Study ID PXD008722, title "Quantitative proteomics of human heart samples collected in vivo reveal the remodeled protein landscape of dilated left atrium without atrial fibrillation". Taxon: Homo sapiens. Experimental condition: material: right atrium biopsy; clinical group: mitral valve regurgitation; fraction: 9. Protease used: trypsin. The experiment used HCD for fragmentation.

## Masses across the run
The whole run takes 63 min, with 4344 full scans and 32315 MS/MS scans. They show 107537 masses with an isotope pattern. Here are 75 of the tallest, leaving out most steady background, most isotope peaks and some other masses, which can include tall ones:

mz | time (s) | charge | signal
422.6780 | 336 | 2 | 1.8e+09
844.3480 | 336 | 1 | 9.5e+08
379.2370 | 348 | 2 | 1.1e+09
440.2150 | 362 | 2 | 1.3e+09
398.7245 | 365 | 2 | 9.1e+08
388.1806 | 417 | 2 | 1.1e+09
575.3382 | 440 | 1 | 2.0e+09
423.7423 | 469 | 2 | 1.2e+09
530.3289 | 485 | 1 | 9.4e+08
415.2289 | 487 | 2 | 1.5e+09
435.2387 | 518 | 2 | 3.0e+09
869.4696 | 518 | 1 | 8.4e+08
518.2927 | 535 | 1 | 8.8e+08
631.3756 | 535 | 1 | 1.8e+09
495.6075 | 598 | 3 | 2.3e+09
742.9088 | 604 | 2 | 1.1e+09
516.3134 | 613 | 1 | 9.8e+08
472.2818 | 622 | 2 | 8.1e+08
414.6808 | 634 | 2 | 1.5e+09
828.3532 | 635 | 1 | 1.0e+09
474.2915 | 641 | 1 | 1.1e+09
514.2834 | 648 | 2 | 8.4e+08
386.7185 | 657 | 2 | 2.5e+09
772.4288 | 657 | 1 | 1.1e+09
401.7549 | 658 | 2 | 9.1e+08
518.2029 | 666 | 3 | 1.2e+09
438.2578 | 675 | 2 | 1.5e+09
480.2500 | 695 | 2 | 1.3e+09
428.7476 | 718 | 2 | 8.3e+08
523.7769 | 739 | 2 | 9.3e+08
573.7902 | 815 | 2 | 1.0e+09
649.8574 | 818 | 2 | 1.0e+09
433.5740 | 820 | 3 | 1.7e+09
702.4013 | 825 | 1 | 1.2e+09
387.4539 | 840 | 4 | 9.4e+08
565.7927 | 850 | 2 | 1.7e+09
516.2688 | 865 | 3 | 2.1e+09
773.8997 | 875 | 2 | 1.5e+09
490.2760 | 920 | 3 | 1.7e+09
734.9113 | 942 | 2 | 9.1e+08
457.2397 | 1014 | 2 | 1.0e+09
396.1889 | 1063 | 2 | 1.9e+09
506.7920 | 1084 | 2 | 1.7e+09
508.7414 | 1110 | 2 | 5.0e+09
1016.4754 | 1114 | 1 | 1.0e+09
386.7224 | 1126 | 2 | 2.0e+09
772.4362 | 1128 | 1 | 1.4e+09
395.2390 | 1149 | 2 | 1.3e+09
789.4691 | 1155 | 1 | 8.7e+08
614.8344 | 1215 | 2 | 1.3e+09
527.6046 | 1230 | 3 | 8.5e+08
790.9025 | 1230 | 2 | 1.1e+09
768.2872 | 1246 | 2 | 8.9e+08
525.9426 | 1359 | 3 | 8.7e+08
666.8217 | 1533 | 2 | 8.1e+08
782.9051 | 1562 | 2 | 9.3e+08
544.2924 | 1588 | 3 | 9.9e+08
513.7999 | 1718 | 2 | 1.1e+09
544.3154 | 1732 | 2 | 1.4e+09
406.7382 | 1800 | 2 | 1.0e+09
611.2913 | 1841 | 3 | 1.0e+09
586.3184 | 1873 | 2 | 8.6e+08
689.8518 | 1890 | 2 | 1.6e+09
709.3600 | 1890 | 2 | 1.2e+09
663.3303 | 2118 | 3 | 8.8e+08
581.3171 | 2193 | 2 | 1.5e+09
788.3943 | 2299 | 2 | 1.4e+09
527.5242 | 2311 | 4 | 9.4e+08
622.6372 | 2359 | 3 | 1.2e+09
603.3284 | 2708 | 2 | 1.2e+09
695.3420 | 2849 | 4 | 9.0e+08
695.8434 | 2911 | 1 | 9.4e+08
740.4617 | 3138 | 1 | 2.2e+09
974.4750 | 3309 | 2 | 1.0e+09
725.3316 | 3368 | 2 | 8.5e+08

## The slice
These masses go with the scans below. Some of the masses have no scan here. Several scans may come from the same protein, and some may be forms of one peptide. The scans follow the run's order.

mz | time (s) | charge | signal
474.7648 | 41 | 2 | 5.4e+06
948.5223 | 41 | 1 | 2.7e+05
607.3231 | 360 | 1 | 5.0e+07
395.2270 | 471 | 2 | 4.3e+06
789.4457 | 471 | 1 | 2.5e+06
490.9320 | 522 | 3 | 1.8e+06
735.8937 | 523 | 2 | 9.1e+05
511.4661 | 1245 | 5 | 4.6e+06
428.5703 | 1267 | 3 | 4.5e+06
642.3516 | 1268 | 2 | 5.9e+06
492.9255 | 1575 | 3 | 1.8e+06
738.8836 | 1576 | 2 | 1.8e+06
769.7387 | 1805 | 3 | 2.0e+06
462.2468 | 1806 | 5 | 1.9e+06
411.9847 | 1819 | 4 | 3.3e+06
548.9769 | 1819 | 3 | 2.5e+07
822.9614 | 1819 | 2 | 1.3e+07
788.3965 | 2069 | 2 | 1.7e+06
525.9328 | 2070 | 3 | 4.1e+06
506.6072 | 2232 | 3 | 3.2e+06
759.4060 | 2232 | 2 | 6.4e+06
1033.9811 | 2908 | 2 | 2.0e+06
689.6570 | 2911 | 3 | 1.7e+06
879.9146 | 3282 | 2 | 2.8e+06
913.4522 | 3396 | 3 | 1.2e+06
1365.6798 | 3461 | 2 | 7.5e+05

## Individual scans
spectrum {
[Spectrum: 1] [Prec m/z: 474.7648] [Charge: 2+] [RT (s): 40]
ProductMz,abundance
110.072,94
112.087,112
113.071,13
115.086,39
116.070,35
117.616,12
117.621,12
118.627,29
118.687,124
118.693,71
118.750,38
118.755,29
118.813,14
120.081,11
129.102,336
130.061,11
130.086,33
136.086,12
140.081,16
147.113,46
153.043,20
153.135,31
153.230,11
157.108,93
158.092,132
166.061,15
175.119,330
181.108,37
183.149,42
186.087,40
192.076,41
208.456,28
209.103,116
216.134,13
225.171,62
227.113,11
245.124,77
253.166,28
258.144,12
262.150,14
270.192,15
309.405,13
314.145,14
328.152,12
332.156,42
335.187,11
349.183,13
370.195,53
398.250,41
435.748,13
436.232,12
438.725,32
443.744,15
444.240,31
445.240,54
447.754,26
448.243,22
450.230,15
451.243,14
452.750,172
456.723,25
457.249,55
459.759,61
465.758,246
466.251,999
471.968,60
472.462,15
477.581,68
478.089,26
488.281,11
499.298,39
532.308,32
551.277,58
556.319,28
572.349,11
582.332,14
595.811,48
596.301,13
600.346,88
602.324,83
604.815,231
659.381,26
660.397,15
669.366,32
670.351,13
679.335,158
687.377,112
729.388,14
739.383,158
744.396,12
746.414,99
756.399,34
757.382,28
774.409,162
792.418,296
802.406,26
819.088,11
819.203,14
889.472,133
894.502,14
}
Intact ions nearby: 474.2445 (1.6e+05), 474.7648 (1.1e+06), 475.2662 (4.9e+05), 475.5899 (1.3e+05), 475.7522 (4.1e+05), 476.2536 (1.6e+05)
Candidate sequences:
- RLQTTSSR 99%
Ions assigned: 466.251 precursor-17^2 | 175.119 y(1) | 792.418 y(7) | 465.758 precursor-18^2 | 774.409 b(7) | 679.335 y(6) | 158.092 y(1)-17 | 112.087 immonium R-17 | 687.377 b(6) | 746.414 a(7) | 157.108 y(1)-18 | 600.346 b(5) | 245.124 y(2)-17 | 551.277 y(5) | 332.156 y(3)-17 | 398.250 b(3) | 499.298 b(4) | 756.399 b(7)-18 | 669.366 b(6)-18 | 253.166 b(2)-17 | 757.382 b(7)-17 | 659.381 a(6) | 270.192 b(2) | 450.230 y(4) | 262.150 y(2) | 582.332 b(5)-18 | 670.351 b(6)-17 | 349.183 y(3) | 572.349 a(5) | 335.187 b(6)-18^2

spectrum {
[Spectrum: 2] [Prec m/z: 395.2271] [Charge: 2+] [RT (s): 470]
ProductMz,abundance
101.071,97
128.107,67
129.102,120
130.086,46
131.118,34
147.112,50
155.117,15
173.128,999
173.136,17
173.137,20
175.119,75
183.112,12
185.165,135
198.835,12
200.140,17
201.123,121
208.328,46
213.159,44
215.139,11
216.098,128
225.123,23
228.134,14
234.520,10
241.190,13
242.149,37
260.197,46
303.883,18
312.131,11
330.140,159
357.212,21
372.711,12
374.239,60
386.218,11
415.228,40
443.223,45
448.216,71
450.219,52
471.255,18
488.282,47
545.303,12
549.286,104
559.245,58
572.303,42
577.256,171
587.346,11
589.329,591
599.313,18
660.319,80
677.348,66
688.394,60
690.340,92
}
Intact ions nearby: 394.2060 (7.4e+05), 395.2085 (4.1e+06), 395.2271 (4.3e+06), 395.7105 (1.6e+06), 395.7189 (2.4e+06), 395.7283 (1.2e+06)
Candidate sequences:
- TVTNNLK 99%
Ions assigned: 173.128 a(2) | 589.329 y(5) | 330.140 internal TNN | 216.098 internal TN | 201.123 b(2) | 129.102 y(1)-18 | 688.394 y(6) | 374.239 y(3) | 147.112 y(1) | 488.282 y(4) | 260.197 y(2) | 130.086 y(1)-17 | 443.223 internal TNNL | 572.303 y(5)-17 | 357.212 y(3)-17 | 471.255 y(4)-17 | 200.140 internal NL-28 | 228.134 internal NL | 183.112 b(2)-18 | 312.131 internal TNN-18 | 386.218 precursor-18^2

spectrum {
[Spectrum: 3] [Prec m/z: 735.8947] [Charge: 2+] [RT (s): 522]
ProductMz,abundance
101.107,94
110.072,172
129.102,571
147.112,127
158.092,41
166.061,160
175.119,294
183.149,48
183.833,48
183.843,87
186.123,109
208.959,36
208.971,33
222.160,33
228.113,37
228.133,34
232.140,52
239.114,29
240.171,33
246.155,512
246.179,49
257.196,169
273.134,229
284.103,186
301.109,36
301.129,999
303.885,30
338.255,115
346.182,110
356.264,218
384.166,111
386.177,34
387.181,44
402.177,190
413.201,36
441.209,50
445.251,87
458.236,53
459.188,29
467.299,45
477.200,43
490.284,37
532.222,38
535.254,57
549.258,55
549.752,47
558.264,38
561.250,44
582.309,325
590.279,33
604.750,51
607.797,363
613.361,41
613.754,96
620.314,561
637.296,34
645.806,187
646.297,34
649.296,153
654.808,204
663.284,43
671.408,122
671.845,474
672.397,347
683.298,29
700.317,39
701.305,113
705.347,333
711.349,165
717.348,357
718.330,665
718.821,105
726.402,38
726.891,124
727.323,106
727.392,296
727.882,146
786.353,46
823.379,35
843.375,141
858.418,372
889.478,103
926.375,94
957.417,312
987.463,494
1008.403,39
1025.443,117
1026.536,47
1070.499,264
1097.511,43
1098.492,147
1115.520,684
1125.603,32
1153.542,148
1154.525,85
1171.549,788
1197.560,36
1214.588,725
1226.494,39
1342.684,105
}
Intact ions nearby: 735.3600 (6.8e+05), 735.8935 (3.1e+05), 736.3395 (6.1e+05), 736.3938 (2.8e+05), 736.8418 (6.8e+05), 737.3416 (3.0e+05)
Candidate sequences:
- KKVQEFEHVNGR 99%
Ions assigned: 1214.588 y(10) | 1115.520 y(9) | 987.463 y(8) | 671.845 y(11)^2 | 858.418 y(7) | 607.797 y(10)^2 | 582.309 y(5) | 175.119 y(1) | 356.264 b(3) | 110.072 immonium H | 257.196 b(2) | 711.349 y(6) | 1098.492 y(9)-17 | 726.891 precursor-18^2 | 338.255 b(3)-18 | 346.182 y(3) | 1342.684 y(11) | 889.478 b(7) | 101.107 a(1) | 445.251 y(4) | 549.258 y(9)-18^2 | 232.140 y(2) | 549.752 y(9)-17^2 | 1026.536 b(8) | 467.299 b(4)-17 | 1097.511 y(9)-18 | 158.092 y(1)-17 | 613.361 b(5) | 558.264 y(9)^2 | 1197.560 y(10)-17 | 240.171 b(2)-17 | 1125.603 b(9)

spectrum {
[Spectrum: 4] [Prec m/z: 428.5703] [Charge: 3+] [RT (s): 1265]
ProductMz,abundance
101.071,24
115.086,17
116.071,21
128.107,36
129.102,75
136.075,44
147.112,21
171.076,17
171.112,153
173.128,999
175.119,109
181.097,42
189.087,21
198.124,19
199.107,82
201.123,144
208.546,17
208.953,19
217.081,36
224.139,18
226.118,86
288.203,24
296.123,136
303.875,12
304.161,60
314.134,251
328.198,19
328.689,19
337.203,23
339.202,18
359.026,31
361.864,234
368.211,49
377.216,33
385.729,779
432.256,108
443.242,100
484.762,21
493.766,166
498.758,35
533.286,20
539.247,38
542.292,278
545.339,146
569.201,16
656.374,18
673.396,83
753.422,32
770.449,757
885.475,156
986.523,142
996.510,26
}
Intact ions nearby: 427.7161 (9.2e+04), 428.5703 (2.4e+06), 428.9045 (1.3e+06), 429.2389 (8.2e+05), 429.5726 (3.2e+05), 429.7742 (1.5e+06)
Candidate sequences:
- SLPTDPQLKER 99%
Ions assigned: 173.128 a(2) | 385.729 y(6)^2 | 770.449 y(6) | 542.292 y(9)^2 | 314.134 internal PTD | 361.864 y(9)^3 | 493.766 y(8)^2 | 885.475 y(7) | 171.112 internal PT-28 | 545.339 y(4) | 201.123 b(2) | 986.523 y(8) | 296.123 internal PTD-18 | 175.119 y(1) | 432.256 y(3) | 443.242 y(7)^2 | 226.118 internal PQ | 673.396 y(5) | 199.107 internal PT | 304.161 y(2) | 181.097 internal PT-18 | 539.247 internal PTDPQ | 217.081 internal TD | 377.216 y(6)-17^2 | 753.422 y(6)-17 | 101.071 immonium Q | 337.203 y(5)^2 | 189.087 internal TD-28 | 484.762 y(8)-18^2 | 533.286 y(9)-18^2 | 198.124 internal PQ-28 | 328.198 y(5)-18^2 | 328.689 y(5)-17^2 | 656.374 y(5)-17 | 339.202 internal PQL

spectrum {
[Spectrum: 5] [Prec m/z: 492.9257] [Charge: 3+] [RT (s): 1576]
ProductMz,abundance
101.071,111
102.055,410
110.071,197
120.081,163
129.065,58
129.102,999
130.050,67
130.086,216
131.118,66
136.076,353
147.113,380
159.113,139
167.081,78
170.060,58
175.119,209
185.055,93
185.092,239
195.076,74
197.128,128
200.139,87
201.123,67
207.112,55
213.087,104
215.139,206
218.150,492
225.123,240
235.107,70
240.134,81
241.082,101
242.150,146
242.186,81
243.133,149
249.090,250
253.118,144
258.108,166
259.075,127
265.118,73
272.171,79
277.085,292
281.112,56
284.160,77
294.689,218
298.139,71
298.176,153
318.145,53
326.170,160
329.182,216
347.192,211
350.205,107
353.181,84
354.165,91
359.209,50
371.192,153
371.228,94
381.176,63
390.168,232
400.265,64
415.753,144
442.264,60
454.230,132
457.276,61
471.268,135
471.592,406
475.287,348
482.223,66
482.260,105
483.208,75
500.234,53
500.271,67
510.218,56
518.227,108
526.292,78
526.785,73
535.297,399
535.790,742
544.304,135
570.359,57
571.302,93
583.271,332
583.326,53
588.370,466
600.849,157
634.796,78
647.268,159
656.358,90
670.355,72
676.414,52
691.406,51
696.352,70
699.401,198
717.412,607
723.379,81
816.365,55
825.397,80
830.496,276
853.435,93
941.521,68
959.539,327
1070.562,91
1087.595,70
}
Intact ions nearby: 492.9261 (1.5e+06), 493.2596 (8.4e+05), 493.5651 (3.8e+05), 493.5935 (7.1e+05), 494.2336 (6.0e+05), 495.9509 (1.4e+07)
Candidate sequences:
- M[Oxidation]ELQEIQ[Deamidated]LKEAK 50%
- M[Oxidation]EIQEIQ[Deamidated]LKEAK 50%
Ions assigned for the first candidate: 129.102 y(1)-18 | 535.790 y(9)-17^2 | 717.412 y(6) | 218.150 y(2) | 588.370 y(5) | 102.055 immonium E | 471.592 precursor-64^3 | 535.297 y(9)-18^2 | 147.113 y(1) | 475.287 y(4) | 583.271 b(5)-64 | 959.539 y(8) | 277.085 b(2) | 830.496 y(7) | 249.090 a(2) | 225.123 internal EL-18 | 390.168 b(3) | 294.689 y(5)^2 | 130.086 y(1)-17 | 329.182 y(3)-18 | 347.192 y(3) | 215.139 internal EL-28 | 699.401 y(6)-18 | 258.108 internal QE | 326.170 b(3)-64 | 647.268 b(5) | 600.849 y(10)^2 | 371.192 internal ELQ | 243.133 internal EL | 242.150 internal LQ | 415.753 y(7)^2 | 544.304 y(9)^2 | 471.268 y(8)-18^2 | 454.230 b(4)-64 | 259.075 b(2)-18 | 101.071 immonium Q | 518.227 b(4) | 350.205 y(6)-18^2 | 213.087 b(2)-64 | 371.228 internal Q[Deamidated]LK | 1070.562 y(9)-17 | 656.358 y(11)-18^2 | 200.139 y(2)-18 | 353.181 internal ELQ-18 | 242.186 internal LK | 825.397 b(7)-64 | 696.352 b(6)-64 | 1087.595 y(9) | 941.521 y(8)-18 | 500.271 internal Q[Deamidated]LKE | 201.123 y(2)-17 | 457.276 y(4)-18 | 442.264 internal LKEA | 570.359 y(5)-18 | 500.234 internal ELQE | 359.209 y(6)^2

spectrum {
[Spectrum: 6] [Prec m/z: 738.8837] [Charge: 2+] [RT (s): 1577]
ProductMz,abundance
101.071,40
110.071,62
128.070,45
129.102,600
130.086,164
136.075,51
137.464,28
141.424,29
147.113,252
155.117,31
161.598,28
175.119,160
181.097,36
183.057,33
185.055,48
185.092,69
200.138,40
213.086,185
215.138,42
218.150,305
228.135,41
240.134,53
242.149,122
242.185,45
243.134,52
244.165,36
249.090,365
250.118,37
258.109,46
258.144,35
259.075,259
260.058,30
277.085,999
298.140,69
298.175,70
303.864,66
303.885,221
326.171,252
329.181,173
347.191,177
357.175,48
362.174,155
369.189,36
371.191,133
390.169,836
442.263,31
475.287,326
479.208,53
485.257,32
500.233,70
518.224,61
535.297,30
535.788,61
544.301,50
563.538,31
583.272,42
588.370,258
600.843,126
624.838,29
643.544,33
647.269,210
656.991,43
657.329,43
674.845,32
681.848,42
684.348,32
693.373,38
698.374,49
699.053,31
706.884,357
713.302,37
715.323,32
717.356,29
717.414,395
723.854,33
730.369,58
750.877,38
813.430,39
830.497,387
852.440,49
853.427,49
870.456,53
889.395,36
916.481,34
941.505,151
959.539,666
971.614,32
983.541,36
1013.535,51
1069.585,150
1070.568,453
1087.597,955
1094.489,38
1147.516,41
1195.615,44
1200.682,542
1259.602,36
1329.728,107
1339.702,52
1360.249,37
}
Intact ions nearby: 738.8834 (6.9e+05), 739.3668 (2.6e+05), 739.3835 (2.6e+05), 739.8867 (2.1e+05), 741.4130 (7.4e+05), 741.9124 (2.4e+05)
Candidate sequences:
- M[Oxidation]ELQEIQ[Deamidated]LKEAK 50%
- M[Oxidation]EIQEIQ[Deamidated]LKEAK 50%
Ions assigned for the first candidate: 277.085 b(2) | 1087.597 y(9) | 390.169 b(3) | 959.539 y(8) | 129.102 y(1)-18 | 1200.682 y(10) | 1070.568 y(9)-17 | 717.414 y(6) | 830.497 y(7) | 249.090 a(2) | 706.884 precursor-64^2 | 475.287 y(4) | 218.150 y(2) | 259.075 b(2)-18 | 588.370 y(5) | 147.113 y(1) | 326.171 b(3)-64 | 647.269 b(5) | 213.086 b(2)-64 | 347.191 y(3) | 329.181 y(3)-18 | 130.086 y(1)-17 | 362.174 a(3) | 1069.585 y(9)-18 | 371.191 internal ELQ | 600.843 y(10)^2 | 242.149 internal LQ | 1329.728 y(11) | 500.233 internal ELQE | 535.788 y(9)-17^2 | 518.224 b(4) | 730.369 precursor-17^2 | 240.134 internal KE-18 | 243.134 internal EL | 544.301 y(9)^2 | 258.109 internal QE | 242.185 internal LK | 1195.615 b(10)-64 | 215.138 internal EL-28 | 583.272 b(5)-64 | 200.138 y(2)-18 | 101.071 immonium Q | 889.395 b(7) | 258.144 internal KE | 485.257 internal EIQ[Deamidated]L | 442.263 internal LKEA | 535.297 y(9)-18^2

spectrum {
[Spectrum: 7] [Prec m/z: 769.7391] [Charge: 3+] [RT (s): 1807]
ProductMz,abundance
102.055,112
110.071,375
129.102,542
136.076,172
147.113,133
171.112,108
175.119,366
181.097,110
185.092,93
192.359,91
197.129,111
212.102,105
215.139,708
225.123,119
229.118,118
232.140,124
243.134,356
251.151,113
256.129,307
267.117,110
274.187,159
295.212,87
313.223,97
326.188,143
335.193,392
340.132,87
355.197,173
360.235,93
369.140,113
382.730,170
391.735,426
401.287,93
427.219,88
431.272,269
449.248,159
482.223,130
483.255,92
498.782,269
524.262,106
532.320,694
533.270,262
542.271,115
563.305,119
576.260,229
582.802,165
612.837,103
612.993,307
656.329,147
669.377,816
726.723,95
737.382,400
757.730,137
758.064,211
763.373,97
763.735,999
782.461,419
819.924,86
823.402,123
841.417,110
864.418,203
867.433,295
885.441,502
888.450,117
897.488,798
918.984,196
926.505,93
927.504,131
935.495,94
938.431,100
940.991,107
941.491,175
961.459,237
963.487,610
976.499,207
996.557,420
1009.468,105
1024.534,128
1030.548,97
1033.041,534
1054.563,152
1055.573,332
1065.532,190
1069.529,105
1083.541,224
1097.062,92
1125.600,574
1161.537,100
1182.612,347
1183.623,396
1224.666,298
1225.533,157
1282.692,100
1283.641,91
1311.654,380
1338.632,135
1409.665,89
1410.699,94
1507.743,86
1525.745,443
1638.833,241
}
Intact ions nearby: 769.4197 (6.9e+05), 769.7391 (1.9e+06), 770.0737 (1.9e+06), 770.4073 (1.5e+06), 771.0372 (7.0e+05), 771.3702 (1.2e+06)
Candidate sequences:
- EILDSRGNPTVEVDLHTAKGR 99%
Ions assigned: 763.735 precursor-18^3 | 669.377 y(6) | 897.488 y(8) | 215.139 a(2) | 532.320 y(5) | 1125.600 y(10) | 1033.041 y(19)^2 | 885.441 b(8) | 1525.745 b(14) | 391.735 y(7)^2 | 996.557 y(9) | 782.461 y(7) | 1183.623 b(11)+i | 335.193 y(6)^2 | 1311.654 b(12) | 110.071 immonium H | 175.119 y(1) | 243.134 b(2) | 1182.612 b(11) | 1224.666 y(11) | 867.433 b(8)-18 | 431.272 y(4) | 498.782 y(9)^2 | 533.270 b(10)-18^2 | 1638.833 b(15) | 1083.541 b(10) | 976.499 y(18)^2 | 918.984 y(17)^2 | 1065.532 b(10)-18 | 382.730 y(7)-18^2 | 582.802 b(11)-18^2 | 449.248 y(8)^2 | 656.329 b(12)^2 | 326.188 y(6)-18^2 | 1024.534 y(19)-17^2 | 232.140 y(2) | 225.123 b(2)-18 | 563.305 y(10)^2 | 229.118 internal LD | 888.450 b(16)^2 | 542.271 b(10)^2 | 251.151 internal LH | 102.055 a(1) | 212.102 internal NP | 612.837 y(11)^2 | 763.373 b(14)^2 | 726.723 y(20)^3 | 360.235 y(3) | 427.219 internal PTVE | 819.924 b(15)^2 | 1507.743 b(14)-18

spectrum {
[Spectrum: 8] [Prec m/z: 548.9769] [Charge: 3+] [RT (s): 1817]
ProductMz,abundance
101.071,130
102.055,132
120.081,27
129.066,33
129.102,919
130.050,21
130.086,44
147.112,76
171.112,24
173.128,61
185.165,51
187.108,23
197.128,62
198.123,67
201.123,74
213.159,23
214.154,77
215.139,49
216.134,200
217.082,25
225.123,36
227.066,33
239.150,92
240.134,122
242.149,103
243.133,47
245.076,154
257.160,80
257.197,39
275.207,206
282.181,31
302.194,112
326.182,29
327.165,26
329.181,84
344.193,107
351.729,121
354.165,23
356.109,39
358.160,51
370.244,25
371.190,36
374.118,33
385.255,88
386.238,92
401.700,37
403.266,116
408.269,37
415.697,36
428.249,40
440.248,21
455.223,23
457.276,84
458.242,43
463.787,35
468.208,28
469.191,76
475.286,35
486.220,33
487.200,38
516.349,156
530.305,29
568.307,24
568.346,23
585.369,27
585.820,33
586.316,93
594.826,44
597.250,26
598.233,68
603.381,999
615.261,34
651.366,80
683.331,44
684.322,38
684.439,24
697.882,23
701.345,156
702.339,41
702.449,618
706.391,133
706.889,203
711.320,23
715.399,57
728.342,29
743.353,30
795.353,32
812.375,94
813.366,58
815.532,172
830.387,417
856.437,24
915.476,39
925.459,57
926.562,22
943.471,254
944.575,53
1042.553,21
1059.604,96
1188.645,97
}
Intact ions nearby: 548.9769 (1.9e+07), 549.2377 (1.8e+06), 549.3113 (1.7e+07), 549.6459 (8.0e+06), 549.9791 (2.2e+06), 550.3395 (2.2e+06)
Candidate sequences:
- SKQLEDELVSLQKK 99%
Ions assigned: 603.381 y(5) | 129.102 y(1)-18 | 702.449 y(6) | 830.387 b(7) | 943.471 b(8) | 275.207 y(2) | 706.889 y(12)-17^2 | 216.134 b(2) | 815.532 y(7) | 516.349 y(4) | 701.345 b(6) | 245.076 internal ED | 706.391 y(12)-18^2 | 102.055 immonium E | 101.071 immonium Q | 351.729 y(6)^2 | 403.266 y(3) | 302.194 y(5)^2 | 344.193 b(3) | 242.149 internal QL | 1188.645 y(10) | 1059.604 y(9) | 812.375 b(7)-18 | 586.316 b(5) | 386.238 y(3)-17 | 385.255 y(3)-18 | 329.181 internal SLQ | 457.276 b(4) | 651.366 y(11)^2 | 257.160 internal KQ | 214.154 internal QL-28 | 147.112 y(1) | 201.123 internal SL | 198.123 b(2)-18 | 173.128 internal SL-28 | 813.366 b(7)-17 | 715.399 y(12)^2 | 925.459 b(8)-18 | 944.575 y(8) | 185.165 internal LV-28 | 358.160 internal LED | 215.139 internal LE-28 | 243.133 internal LE | 130.086 y(1)-17 | 683.331 b(6)-18 | 594.826 y(10)^2 | 428.249 internal VSLQ | 915.476 a(8) | 356.109 internal EDE-18 | 257.197 y(2)-18 | 487.200 internal LEDE | 684.322 b(6)-17 | 408.269 y(7)^2 | 225.123 internal LE-18 | 371.190 internal QLE | 415.697 b(7)^2 | 463.787 y(8)-18^2 | 585.820 y(10)-18^2 | 227.066 internal ED-18 | 486.220 internal QLED | 374.118 internal EDE | 530.305 y(9)^2 | 326.182 b(3)-18 | 585.369 y(5)-18 | 327.165 b(3)-17 | 370.244 internal KQL | 217.082 internal ED-28 | 684.439 y(6)-18 | 568.307 b(5)-18 | 187.108 internal VS | 213.159 internal LV | 926.562 y(8)-18 | 440.248 b(4)-17

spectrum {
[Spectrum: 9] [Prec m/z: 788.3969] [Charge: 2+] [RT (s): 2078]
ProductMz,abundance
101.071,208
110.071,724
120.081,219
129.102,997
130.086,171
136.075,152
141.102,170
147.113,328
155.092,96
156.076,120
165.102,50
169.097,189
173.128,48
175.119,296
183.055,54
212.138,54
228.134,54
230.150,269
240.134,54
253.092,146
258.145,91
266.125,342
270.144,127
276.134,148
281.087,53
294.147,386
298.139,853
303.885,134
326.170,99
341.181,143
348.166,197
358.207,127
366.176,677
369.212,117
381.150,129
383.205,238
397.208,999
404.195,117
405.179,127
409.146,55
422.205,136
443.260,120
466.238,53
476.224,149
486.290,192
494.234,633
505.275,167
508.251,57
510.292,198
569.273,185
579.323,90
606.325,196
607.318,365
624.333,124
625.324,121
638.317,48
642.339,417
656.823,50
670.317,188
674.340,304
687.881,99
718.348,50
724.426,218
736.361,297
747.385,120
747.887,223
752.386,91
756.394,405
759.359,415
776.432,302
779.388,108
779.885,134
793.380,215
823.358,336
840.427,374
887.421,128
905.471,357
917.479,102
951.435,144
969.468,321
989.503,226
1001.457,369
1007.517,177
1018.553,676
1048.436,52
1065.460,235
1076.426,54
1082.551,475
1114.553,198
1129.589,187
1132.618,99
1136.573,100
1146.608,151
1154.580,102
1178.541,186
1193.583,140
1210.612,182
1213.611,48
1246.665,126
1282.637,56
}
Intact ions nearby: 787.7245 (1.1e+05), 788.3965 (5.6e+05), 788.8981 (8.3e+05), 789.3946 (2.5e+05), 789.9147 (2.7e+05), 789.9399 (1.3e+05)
Candidate sequences:
- LN[Deamidated]HQLEGLTFQM[Oxidation]K 95%
Ions assigned: 129.102 y(1)-18 | 110.071 immonium H | 366.176 b(3) | 1018.553 y(9)-64 | 494.234 b(4) | 1082.551 y(9) | 642.339 y(11)-64^2 | 756.394 precursor-64^2 | 294.147 y(2) | 840.427 y(7) | 607.318 b(5) | 905.471 y(8)-64 | 147.113 y(1) | 969.468 y(8) | 674.340 y(11)^2 | 776.432 y(7)-64 | 736.361 b(6) | 230.150 y(2)-64 | 383.205 y(6)-18^2 | 989.503 b(9)-18 | 120.081 immonium F | 793.380 b(7) | 101.071 immonium Q | 348.166 b(3)-18 | 606.325 y(5)-64 | 670.317 y(5) | 569.273 y(4) | 1210.612 y(10) | 1007.517 b(9) | 130.086 y(1)-17 | 505.275 y(4)-64 | 1146.608 y(10)-64 | 476.224 b(4)-18 | 276.134 y(2)-18 | 1193.583 y(10)-17 | 422.205 y(3) | 779.885 precursor-17^2 | 381.150 internal N[Deamidated]HQ | 358.207 y(3)-64 | 405.179 y(3)-17 | 404.195 y(3)-18 | 779.388 precursor-18^2 | 1154.580 b(10) | 1136.573 b(10)-18 | 579.323 a(5) | 508.251 internal HQLE | 1282.637 b(11) | 466.238 a(4) | 718.348 b(6)-18

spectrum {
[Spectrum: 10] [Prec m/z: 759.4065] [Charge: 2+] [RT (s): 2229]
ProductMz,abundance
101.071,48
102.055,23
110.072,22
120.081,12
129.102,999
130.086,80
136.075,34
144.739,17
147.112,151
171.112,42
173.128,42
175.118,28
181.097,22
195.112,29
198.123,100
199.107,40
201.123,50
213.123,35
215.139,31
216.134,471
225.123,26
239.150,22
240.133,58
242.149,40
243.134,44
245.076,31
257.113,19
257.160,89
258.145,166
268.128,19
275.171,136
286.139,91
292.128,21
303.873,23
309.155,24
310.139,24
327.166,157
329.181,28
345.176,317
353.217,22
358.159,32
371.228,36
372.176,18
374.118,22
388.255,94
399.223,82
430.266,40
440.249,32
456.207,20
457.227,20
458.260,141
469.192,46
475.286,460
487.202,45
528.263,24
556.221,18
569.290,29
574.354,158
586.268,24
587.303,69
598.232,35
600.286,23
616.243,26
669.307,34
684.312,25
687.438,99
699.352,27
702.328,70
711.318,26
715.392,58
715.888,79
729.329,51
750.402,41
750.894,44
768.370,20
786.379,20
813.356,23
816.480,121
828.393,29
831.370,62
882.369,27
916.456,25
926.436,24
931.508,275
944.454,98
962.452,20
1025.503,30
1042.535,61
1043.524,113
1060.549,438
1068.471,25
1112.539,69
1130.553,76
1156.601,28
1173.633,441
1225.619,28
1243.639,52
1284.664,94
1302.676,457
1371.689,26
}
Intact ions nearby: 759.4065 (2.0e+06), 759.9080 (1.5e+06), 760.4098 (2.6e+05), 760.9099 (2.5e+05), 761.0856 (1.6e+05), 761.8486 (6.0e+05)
Candidate sequences:
- SKQ[Deamidated]LEDELVSLQK 99%
Ions assigned: 129.102 y(1)-18 | 216.134 b(2) | 475.286 y(4) | 1302.676 y(11) | 1173.633 y(10) | 1060.549 y(9) | 345.176 b(3) | 931.508 y(8) | 258.145 y(2)-17 | 574.354 y(5) | 327.166 b(3)-18 | 147.112 y(1) | 458.260 b(4) | 275.171 y(2) | 816.480 y(7) | 1043.524 b(9) | 198.123 b(2)-18 | 687.438 y(6) | 944.454 b(8) | 388.255 y(3) | 1284.664 y(11)-18 | 257.160 y(2)-18 | 130.086 y(1)-17 | 715.888 y(12)^2 | 1130.553 b(10) | 702.328 b(6) | 587.303 b(5) | 1112.539 b(10)-18 | 831.370 b(7) | 1042.535 y(9)-18 | 1243.639 b(11) | 201.123 internal SL | 101.071 immonium Q | 487.202 internal Q[Deamidated]LED | 750.894 precursor-17^2 | 243.134 internal Q[Deamidated]L | 173.128 internal SL-28 | 750.402 precursor-18^2 | 199.107 b(2)-17 | 242.149 internal LQ | 430.266 a(4) | 371.228 y(3)-17 | 358.159 internal LED | 440.249 b(4)-18 | 245.076 internal ED | 215.139 internal Q[Deamidated]L-28 | 1025.503 b(9)-18 | 569.290 b(5)-18 | 1225.619 b(11)-18 | 1156.601 y(10)-17 | 329.181 internal SLQ | 1371.689 b(12) | 684.312 b(6)-18 | 916.456 a(8) | 926.436 b(8)-18 | 813.356 b(7)-18 | 102.055 immonium E | 374.118 internal EDE | 457.227 internal DELV | 372.176 internal Q[Deamidated]LE

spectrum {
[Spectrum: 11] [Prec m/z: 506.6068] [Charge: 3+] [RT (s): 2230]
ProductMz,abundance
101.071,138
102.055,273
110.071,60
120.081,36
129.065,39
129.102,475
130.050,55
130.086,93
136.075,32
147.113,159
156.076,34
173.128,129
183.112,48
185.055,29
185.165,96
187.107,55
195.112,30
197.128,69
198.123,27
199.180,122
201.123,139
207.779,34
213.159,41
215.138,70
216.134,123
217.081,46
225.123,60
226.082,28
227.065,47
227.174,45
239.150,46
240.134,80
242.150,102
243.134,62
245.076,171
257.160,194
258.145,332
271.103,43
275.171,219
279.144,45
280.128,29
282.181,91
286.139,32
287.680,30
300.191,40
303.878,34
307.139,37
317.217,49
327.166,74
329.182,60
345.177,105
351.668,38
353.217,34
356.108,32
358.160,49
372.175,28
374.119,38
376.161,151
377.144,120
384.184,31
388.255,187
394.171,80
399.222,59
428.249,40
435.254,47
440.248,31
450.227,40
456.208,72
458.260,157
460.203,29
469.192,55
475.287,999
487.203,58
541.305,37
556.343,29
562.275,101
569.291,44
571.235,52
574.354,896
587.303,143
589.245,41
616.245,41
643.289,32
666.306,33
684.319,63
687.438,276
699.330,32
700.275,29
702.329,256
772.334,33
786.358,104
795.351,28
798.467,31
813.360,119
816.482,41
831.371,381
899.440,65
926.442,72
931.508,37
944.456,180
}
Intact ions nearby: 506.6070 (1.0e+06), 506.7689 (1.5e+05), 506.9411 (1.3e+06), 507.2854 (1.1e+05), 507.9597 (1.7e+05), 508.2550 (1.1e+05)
The same neutral mass as scan 10, in a different charge state and at about the same time. The peaks in common include that scan's y(1), y(2), y(3), y(4), y(5), y(6), y(7) and y(8).
Candidate sequences:
- SKQ[Deamidated]LEDELVSLQK 99%
Ions assigned: 475.287 y(4) | 574.354 y(5) | 129.102 y(1)-18 | 831.371 b(7) | 258.145 y(2)-17 | 687.438 y(6) | 102.055 immonium E | 702.329 b(6) | 275.171 y(2) | 257.160 y(2)-18 | 388.255 y(3) | 944.456 b(8) | 245.076 internal ED | 147.113 y(1) | 458.260 b(4) | 587.303 b(5) | 201.123 internal SL | 101.071 immonium Q | 173.128 internal SL-28 | 216.134 b(2) | 813.360 b(7)-18 | 345.177 b(3) | 242.150 internal LQ | 185.165 internal LV-28 | 130.086 y(1)-17 | 282.181 internal LVS-18 | 327.166 b(3)-18 | 926.442 b(8)-18 | 215.138 internal Q[Deamidated]L-28 | 684.319 b(6)-18 | 243.134 internal Q[Deamidated]L | 329.182 internal SLQ | 487.203 internal Q[Deamidated]LED | 187.107 internal VS | 358.160 internal LED | 183.112 internal SL-18 | 227.065 internal ED-18 | 217.081 internal ED-28 | 569.291 b(5)-18 | 213.159 internal LV | 816.482 y(7) | 300.191 internal LVS | 428.249 internal VSLQ | 351.668 b(6)^2 | 374.119 internal EDE | 931.508 y(8) | 356.108 internal EDE-18 | 798.467 y(7)-18 | 440.248 b(4)-18 | 287.680 y(5)^2 | 556.343 y(5)-18 | 372.175 internal Q[Deamidated]LE | 198.123 b(2)-18

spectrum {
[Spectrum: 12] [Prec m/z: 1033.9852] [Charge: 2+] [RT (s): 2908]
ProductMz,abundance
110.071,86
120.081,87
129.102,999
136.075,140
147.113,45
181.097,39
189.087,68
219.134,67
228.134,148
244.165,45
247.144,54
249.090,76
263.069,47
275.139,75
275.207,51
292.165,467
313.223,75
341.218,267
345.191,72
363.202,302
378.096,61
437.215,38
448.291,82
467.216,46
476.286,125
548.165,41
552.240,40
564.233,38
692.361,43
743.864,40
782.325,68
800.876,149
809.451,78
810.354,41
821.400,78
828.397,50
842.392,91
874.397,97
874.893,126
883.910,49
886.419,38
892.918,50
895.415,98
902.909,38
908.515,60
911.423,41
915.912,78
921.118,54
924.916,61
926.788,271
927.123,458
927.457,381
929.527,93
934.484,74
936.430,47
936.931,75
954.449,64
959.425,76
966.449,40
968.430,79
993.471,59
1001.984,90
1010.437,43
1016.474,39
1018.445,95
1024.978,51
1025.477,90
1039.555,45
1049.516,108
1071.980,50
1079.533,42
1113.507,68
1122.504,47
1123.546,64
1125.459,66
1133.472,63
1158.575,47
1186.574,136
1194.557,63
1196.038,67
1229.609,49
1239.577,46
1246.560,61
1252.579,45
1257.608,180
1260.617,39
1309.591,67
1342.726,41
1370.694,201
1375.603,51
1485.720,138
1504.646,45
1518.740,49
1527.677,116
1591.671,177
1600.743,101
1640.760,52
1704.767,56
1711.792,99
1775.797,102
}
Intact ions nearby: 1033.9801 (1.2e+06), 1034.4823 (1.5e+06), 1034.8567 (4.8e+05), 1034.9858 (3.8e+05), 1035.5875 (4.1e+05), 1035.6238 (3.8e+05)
Candidate sequences:
- YKAISEELDHALN[Deamidated]DM[Oxidation]TSI 99%
Ions assigned: 292.165 b(2) | 363.202 b(3) | 1370.694 b(12) | 1257.608 b(11) | 1591.671 y(14) | 800.876 b(14)^2 | 136.075 immonium Y | 1485.720 b(13) | 1186.574 b(10) | 874.893 b(15)^2+i | 476.286 b(4) | 1527.677 y(14)-64 | 1049.516 b(9) | 1775.797 y(16) | 1600.743 b(14) | 1711.792 y(16)-64 | 874.397 b(15)^2 | 1018.445 y(9) | 1025.477 precursor-17^2 | 1001.984 precursor-64^2 | 110.071 immonium H | 448.291 a(4) | 968.430 b(17)^2 | 915.912 b(16)-18^2 | 821.400 b(7) | 959.425 b(17)-18^2 | 275.139 b(2)-17 | 313.223 internal KAI | 934.484 b(8) | 345.191 b(3)-18 | 219.134 y(2) | 954.449 y(9)-64 | 1133.472 y(10) | 924.916 b(16)^2 | 378.096 internal N[Deamidated]DM[Oxidation] | 1246.560 y(11) | 1704.767 y(15) | 1640.760 y(15)-64 | 1375.603 y(12) | 1024.978 precursor-18^2 | 1229.609 a(11) | 1158.575 a(10) | 467.216 y(4) | 1504.646 y(13) | 692.361 b(6) | 810.354 y(7) | 564.233 y(5)-18 | 437.215 internal LDHA

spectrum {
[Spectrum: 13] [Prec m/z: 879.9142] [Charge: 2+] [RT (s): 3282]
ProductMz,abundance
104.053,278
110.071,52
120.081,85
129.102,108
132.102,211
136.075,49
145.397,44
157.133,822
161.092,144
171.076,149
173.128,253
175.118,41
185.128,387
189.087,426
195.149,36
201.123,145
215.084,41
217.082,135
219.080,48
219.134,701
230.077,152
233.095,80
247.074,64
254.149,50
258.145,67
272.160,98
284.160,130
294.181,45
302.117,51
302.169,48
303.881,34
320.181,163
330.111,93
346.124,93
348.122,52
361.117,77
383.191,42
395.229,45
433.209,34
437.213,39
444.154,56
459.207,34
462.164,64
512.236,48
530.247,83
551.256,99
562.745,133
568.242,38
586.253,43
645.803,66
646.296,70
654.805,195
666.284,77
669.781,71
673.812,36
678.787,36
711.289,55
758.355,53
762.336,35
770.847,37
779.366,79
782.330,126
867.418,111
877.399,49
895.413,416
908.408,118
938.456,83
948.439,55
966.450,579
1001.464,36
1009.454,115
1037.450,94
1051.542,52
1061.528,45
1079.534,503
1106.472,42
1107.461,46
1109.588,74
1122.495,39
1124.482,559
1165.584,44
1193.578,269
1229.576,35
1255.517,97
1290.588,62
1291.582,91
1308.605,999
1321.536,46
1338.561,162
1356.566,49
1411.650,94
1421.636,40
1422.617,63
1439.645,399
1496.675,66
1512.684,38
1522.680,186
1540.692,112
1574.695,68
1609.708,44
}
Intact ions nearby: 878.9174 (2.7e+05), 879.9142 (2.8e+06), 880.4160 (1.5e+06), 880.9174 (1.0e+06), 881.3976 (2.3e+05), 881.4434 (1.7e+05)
Candidate sequences:
- AISEELDHALNDMTSI 99%
Ions assigned: 1308.605 b(12) | 157.133 a(2) | 219.134 y(2) | 966.450 b(9) | 1079.534 b(10) | 189.087 internal TS | 895.413 b(8) | 1439.645 b(13) | 185.128 b(2) | 104.053 immonium M | 1193.578 b(11) | 132.102 y(1) | 654.805 b(12)^2 | 1522.680 b(14)-18 | 320.181 y(3) | 230.077 internal ND | 171.076 internal TS-18 | 201.123 y(2)-18 | 161.092 internal TS-28 | 217.082 internal SE | 1540.692 b(14) | 867.418 a(8) | 272.160 b(3) | 1411.650 a(13) | 346.124 internal SEE | 330.111 internal DMT-18 | 1291.582 b(12)-17 | 530.247 b(5) | 938.456 a(9) | 233.095 internal MT | 361.117 internal NDM | 646.296 b(12)-17^2 | 1574.695 y(14) | 645.803 b(12)-18^2 | 462.164 internal NDMT | 247.074 internal DM | 1422.617 b(13)-17 | 1290.588 b(12)-18 | 948.439 b(9)-18 | 758.355 b(7) | 348.122 internal DMT | 1051.542 a(10) | 110.071 immonium H | 254.149 b(3)-18 | 877.399 b(8)-18 | 512.236 b(5)-18 | 219.080 internal DM-28 | 302.169 y(3)-18 | 1061.528 b(10)-18 | 1165.584 a(11) | 1609.708 b(15)-18 | 383.191 b(4)-18 | 215.084 internal MT-18 | 1421.636 b(13)-18 | 437.213 internal LDHA | 770.847 b(14)^2 | 1001.464 y(9) | 762.336 b(14)-17^2 | 1229.576 y(11) | 433.209 y(4)-18 | 459.207 internal ISEE

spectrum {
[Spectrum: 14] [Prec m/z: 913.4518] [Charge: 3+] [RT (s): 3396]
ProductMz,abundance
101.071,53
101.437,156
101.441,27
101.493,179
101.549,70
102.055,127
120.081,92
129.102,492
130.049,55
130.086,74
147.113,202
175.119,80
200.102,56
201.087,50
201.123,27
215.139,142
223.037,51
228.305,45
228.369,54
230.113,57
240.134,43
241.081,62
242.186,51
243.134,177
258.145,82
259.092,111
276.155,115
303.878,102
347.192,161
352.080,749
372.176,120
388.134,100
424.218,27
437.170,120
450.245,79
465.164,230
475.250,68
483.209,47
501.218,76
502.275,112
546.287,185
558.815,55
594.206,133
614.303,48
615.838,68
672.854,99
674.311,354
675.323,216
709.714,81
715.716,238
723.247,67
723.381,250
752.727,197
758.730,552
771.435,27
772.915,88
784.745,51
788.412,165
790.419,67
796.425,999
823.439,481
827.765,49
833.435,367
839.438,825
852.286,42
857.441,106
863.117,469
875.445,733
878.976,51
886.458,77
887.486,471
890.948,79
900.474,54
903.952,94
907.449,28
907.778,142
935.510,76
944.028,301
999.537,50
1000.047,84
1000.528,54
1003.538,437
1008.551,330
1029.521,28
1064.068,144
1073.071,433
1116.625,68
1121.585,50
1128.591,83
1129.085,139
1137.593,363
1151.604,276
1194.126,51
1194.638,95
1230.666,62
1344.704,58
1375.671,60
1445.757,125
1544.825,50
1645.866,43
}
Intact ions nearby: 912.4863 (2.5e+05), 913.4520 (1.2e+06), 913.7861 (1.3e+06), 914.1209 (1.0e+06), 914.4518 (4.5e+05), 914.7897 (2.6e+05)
Candidate sequences:
- C[Trioxidation]AELEEELKTVTNNLKSLEAQAEK 85%
Ions assigned: 796.425 y(21)^3 | 839.438 y(22)^3 | 352.080 b(3) | 875.445 y(8) | 129.102 y(1)-18 | 823.439 y(15)^2 | 887.486 y(16)^2 | 863.117 y(23)^3 | 1003.538 y(9) | 1073.071 y(19)^2 | 1137.593 y(20)^2 | 1008.551 y(18)^2 | 944.028 y(17)^2 | 723.381 y(13)^2 | 465.164 b(4) | 675.323 y(6) | 147.113 y(1) | 546.287 y(5) | 243.134 internal EL | 788.412 y(7) | 347.192 y(3) | 1064.068 y(19)-18^2 | 215.139 internal EL-28 | 907.778 precursor-17^3 | 1129.085 y(20)-17^2 | 594.206 b(5) | 102.055 immonium E | 1445.757 y(13) | 372.176 internal ELE | 437.170 a(4) | 276.155 y(2) | 502.275 y(9)^2 | 259.092 internal EE | 857.441 y(8)-18 | 388.134 internal EEE | 672.854 y(12)^2 | 1194.638 y(21)^2+i | 772.915 y(14)^2 | 1000.047 y(18)-18^2+i | 1128.591 y(20)-18^2 | 258.145 y(2)-18 | 935.510 y(17)-17^2 | 501.218 internal ELEE | 130.086 y(1)-17 | 475.250 y(4) | 615.838 y(11)^2 | 1116.625 y(10) | 723.247 b(6) | 1230.666 y(11) | 241.081 internal EE-18 | 1344.704 y(12) | 200.102 internal AQ | 558.815 y(10)^2 | 101.071 immonium Q | 242.186 internal LK | 223.037 b(2) | 878.976 y(16)-17^2 | 1194.126 y(21)^2 | 1544.825 y(14) | 201.087 internal AE | 999.537 y(18)-18^2 | 1645.866 y(15) | 852.286 b(7) | 907.449 precursor-18^3 | 201.123 internal TV

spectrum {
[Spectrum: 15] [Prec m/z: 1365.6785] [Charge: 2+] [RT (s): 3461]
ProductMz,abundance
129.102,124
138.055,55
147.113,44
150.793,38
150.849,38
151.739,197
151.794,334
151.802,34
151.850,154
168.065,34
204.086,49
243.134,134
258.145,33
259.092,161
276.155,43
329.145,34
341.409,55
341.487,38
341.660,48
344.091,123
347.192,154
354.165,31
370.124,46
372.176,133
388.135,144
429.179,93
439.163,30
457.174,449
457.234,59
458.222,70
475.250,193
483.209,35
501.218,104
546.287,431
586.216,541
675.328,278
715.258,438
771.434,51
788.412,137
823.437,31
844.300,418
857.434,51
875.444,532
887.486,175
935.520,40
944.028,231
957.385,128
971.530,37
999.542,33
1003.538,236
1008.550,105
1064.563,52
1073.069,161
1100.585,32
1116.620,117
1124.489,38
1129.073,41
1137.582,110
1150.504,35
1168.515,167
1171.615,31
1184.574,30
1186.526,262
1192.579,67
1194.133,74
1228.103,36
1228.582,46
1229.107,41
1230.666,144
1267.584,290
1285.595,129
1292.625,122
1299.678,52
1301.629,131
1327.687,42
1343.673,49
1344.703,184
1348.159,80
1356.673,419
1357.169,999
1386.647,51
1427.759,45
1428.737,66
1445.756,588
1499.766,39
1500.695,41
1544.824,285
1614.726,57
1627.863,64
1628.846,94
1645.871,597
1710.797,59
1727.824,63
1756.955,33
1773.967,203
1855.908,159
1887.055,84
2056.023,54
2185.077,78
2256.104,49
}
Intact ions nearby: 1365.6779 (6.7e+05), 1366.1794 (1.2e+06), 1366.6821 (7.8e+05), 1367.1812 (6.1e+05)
Against scan 14, this peptide measures about 7.99 Da lighter. Shared peaks include scan 14's y(15), y(15)^2, y(16)^2, y(17)^2, y(18)^2, y(19)^2, y(20)^2 and y(21)^2. Shifted by that mass: that scan's b(3) to 344.091, b(4) to 457.174, b(5) to 586.216, b(6) to 715.258, b(7) to 844.300.
Candidate sequences:
- C[Pyro-carbamidomethyl]AELEEELKTVTNNLKSLEAQAEK 70%
Ions assigned: 1357.169 precursor-17^2 | 1645.871 y(15) | 1445.756 y(13) | 586.216 b(5) | 875.444 y(8) | 457.174 b(4) | 715.258 b(6) | 546.287 y(5) | 1356.673 precursor-18^2 | 844.300 b(7) | 1267.584 b(11)-18 | 1544.824 y(14) | 675.328 y(6) | 1186.526 b(10) | 1003.538 y(9) | 944.028 y(17)^2 | 1773.967 y(16) | 475.250 y(4) | 1344.703 y(12) | 887.486 y(16)^2 | 1168.515 b(10)-18 | 259.092 internal EE | 1073.069 y(19)^2 | 1855.908 b(16) | 347.192 y(3) | 388.135 internal EEE | 1230.666 y(11) | 788.412 y(7) | 243.134 internal EL | 372.176 internal ELE | 1285.595 b(11) | 957.385 b(8) | 129.102 y(1)-18 | 344.091 b(3) | 1292.625 b(23)^2 | 1116.620 y(10) | 1137.582 y(20)^2 | 1008.550 y(18)^2 | 501.218 internal ELEE | 1628.846 y(15)-17 | 429.179 a(4) | 1887.055 y(17) | 2185.077 b(19) | 1194.133 y(21)^2 | 458.222 y(4)-17 | 1192.579 b(21)^2 | 1428.737 y(13)-17 | 1627.863 y(15)-18 | 1727.824 b(15) | 1710.797 b(15)-17 | 1614.726 b(14) | 2056.023 b(18) | 1064.563 y(19)-17^2 | 1386.647 b(12) | 857.434 y(8)-18 | 2256.104 b(20) | 370.124 internal EEE-18 | 147.113 y(1) | 276.155 y(2) | 1327.687 y(12)-17 | 1500.695 b(13) | 1129.073 y(20)-17^2 | 935.520 y(17)-17^2 | 1228.103 b(22)^2 | 329.145 internal EAQ | 258.145 y(2)-18 | 1756.955 y(16)-17 | 999.542 y(18)-18^2 | 823.437 y(15)^2 | 354.165 internal ELE-18 | 439.163 b(4)-18

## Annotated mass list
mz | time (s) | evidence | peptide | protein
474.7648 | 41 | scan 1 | RLQTTSSR | GRAMD4
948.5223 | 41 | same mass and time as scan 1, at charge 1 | RLQTTSSR | GRAMD4
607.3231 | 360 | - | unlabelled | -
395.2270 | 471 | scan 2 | TVTNNLK | TPM1
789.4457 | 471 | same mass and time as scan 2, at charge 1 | TVTNNLK | TPM1
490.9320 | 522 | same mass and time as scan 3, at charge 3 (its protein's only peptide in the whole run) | KKVQEFEHVNGR | CHD4 (rests on one peptide)
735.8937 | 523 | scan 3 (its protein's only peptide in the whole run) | KKVQEFEHVNGR | CHD4 (rests on one peptide)
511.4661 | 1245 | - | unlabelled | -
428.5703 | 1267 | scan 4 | SLPTDPQLKER | GRAMD4
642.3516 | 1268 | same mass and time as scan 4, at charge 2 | SLPTDPQLKER | GRAMD4
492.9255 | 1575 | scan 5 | M[Oxidation]ELQEIQ[Deamidated]LKEAK (I or L uncertain) | TPM1 (or a close relative)
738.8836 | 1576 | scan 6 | M[Oxidation]ELQEIQ[Deamidated]LKEAK (I or L uncertain) | TPM1 (or a close relative)
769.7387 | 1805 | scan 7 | EILDSRGNPTVEVDLHTAKGR | ENO3
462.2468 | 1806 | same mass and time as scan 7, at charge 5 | EILDSRGNPTVEVDLHTAKGR | ENO3
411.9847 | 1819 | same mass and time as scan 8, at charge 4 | SKQLEDELVSLQKK | TPM1
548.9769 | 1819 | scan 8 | SKQLEDELVSLQKK | TPM1
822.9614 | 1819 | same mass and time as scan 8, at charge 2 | SKQLEDELVSLQKK | TPM1
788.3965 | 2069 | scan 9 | LN[Deamidated]HQLEGLTFQM[Oxidation]K | APOA4
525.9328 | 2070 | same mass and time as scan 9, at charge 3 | LN[Deamidated]HQLEGLTFQM[Oxidation]K | APOA4
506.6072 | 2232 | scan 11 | SKQ[Deamidated]LEDELVSLQK | TPM1
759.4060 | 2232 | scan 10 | SKQ[Deamidated]LEDELVSLQK | TPM1
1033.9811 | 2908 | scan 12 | YKAISEELDHALN[Deamidated]DM[Oxidation]TSI | TPM1 (or a close relative)
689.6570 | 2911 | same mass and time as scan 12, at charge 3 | YKAISEELDHALN[Deamidated]DM[Oxidation]TSI | TPM1 (or a close relative)
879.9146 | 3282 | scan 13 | AISEELDHALNDMTSI | TPM1 (or a close relative)
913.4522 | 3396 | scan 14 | C[Trioxidation]AELEEELKTVTNNLKSLEAQAEK | TPM1
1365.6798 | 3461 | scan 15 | C[Pyro-carbamidomethyl]AELEEELKTVTNNLKSLEAQAEK (uncertain) | TPM1, if the peptide is right

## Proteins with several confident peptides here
- Scans 1 and 4: 2 peptides of GRAM domain-containing protein 4 (GRAMD4, Q6IC98). These scans cover residues 395-405 and 413-420 of its 578 residues.
- Scans 2, 5, 6, 8, 10, 11, 12, 13 and 14: 7 peptides of Tropomyosin alpha-1 chain (TPM1, P09493). These scans cover residues 36-49, 141-152, 190-213 and 267-284 of its 284 residues. 3 of the peptides could also come from a close relative. Scan 15 may belong here too.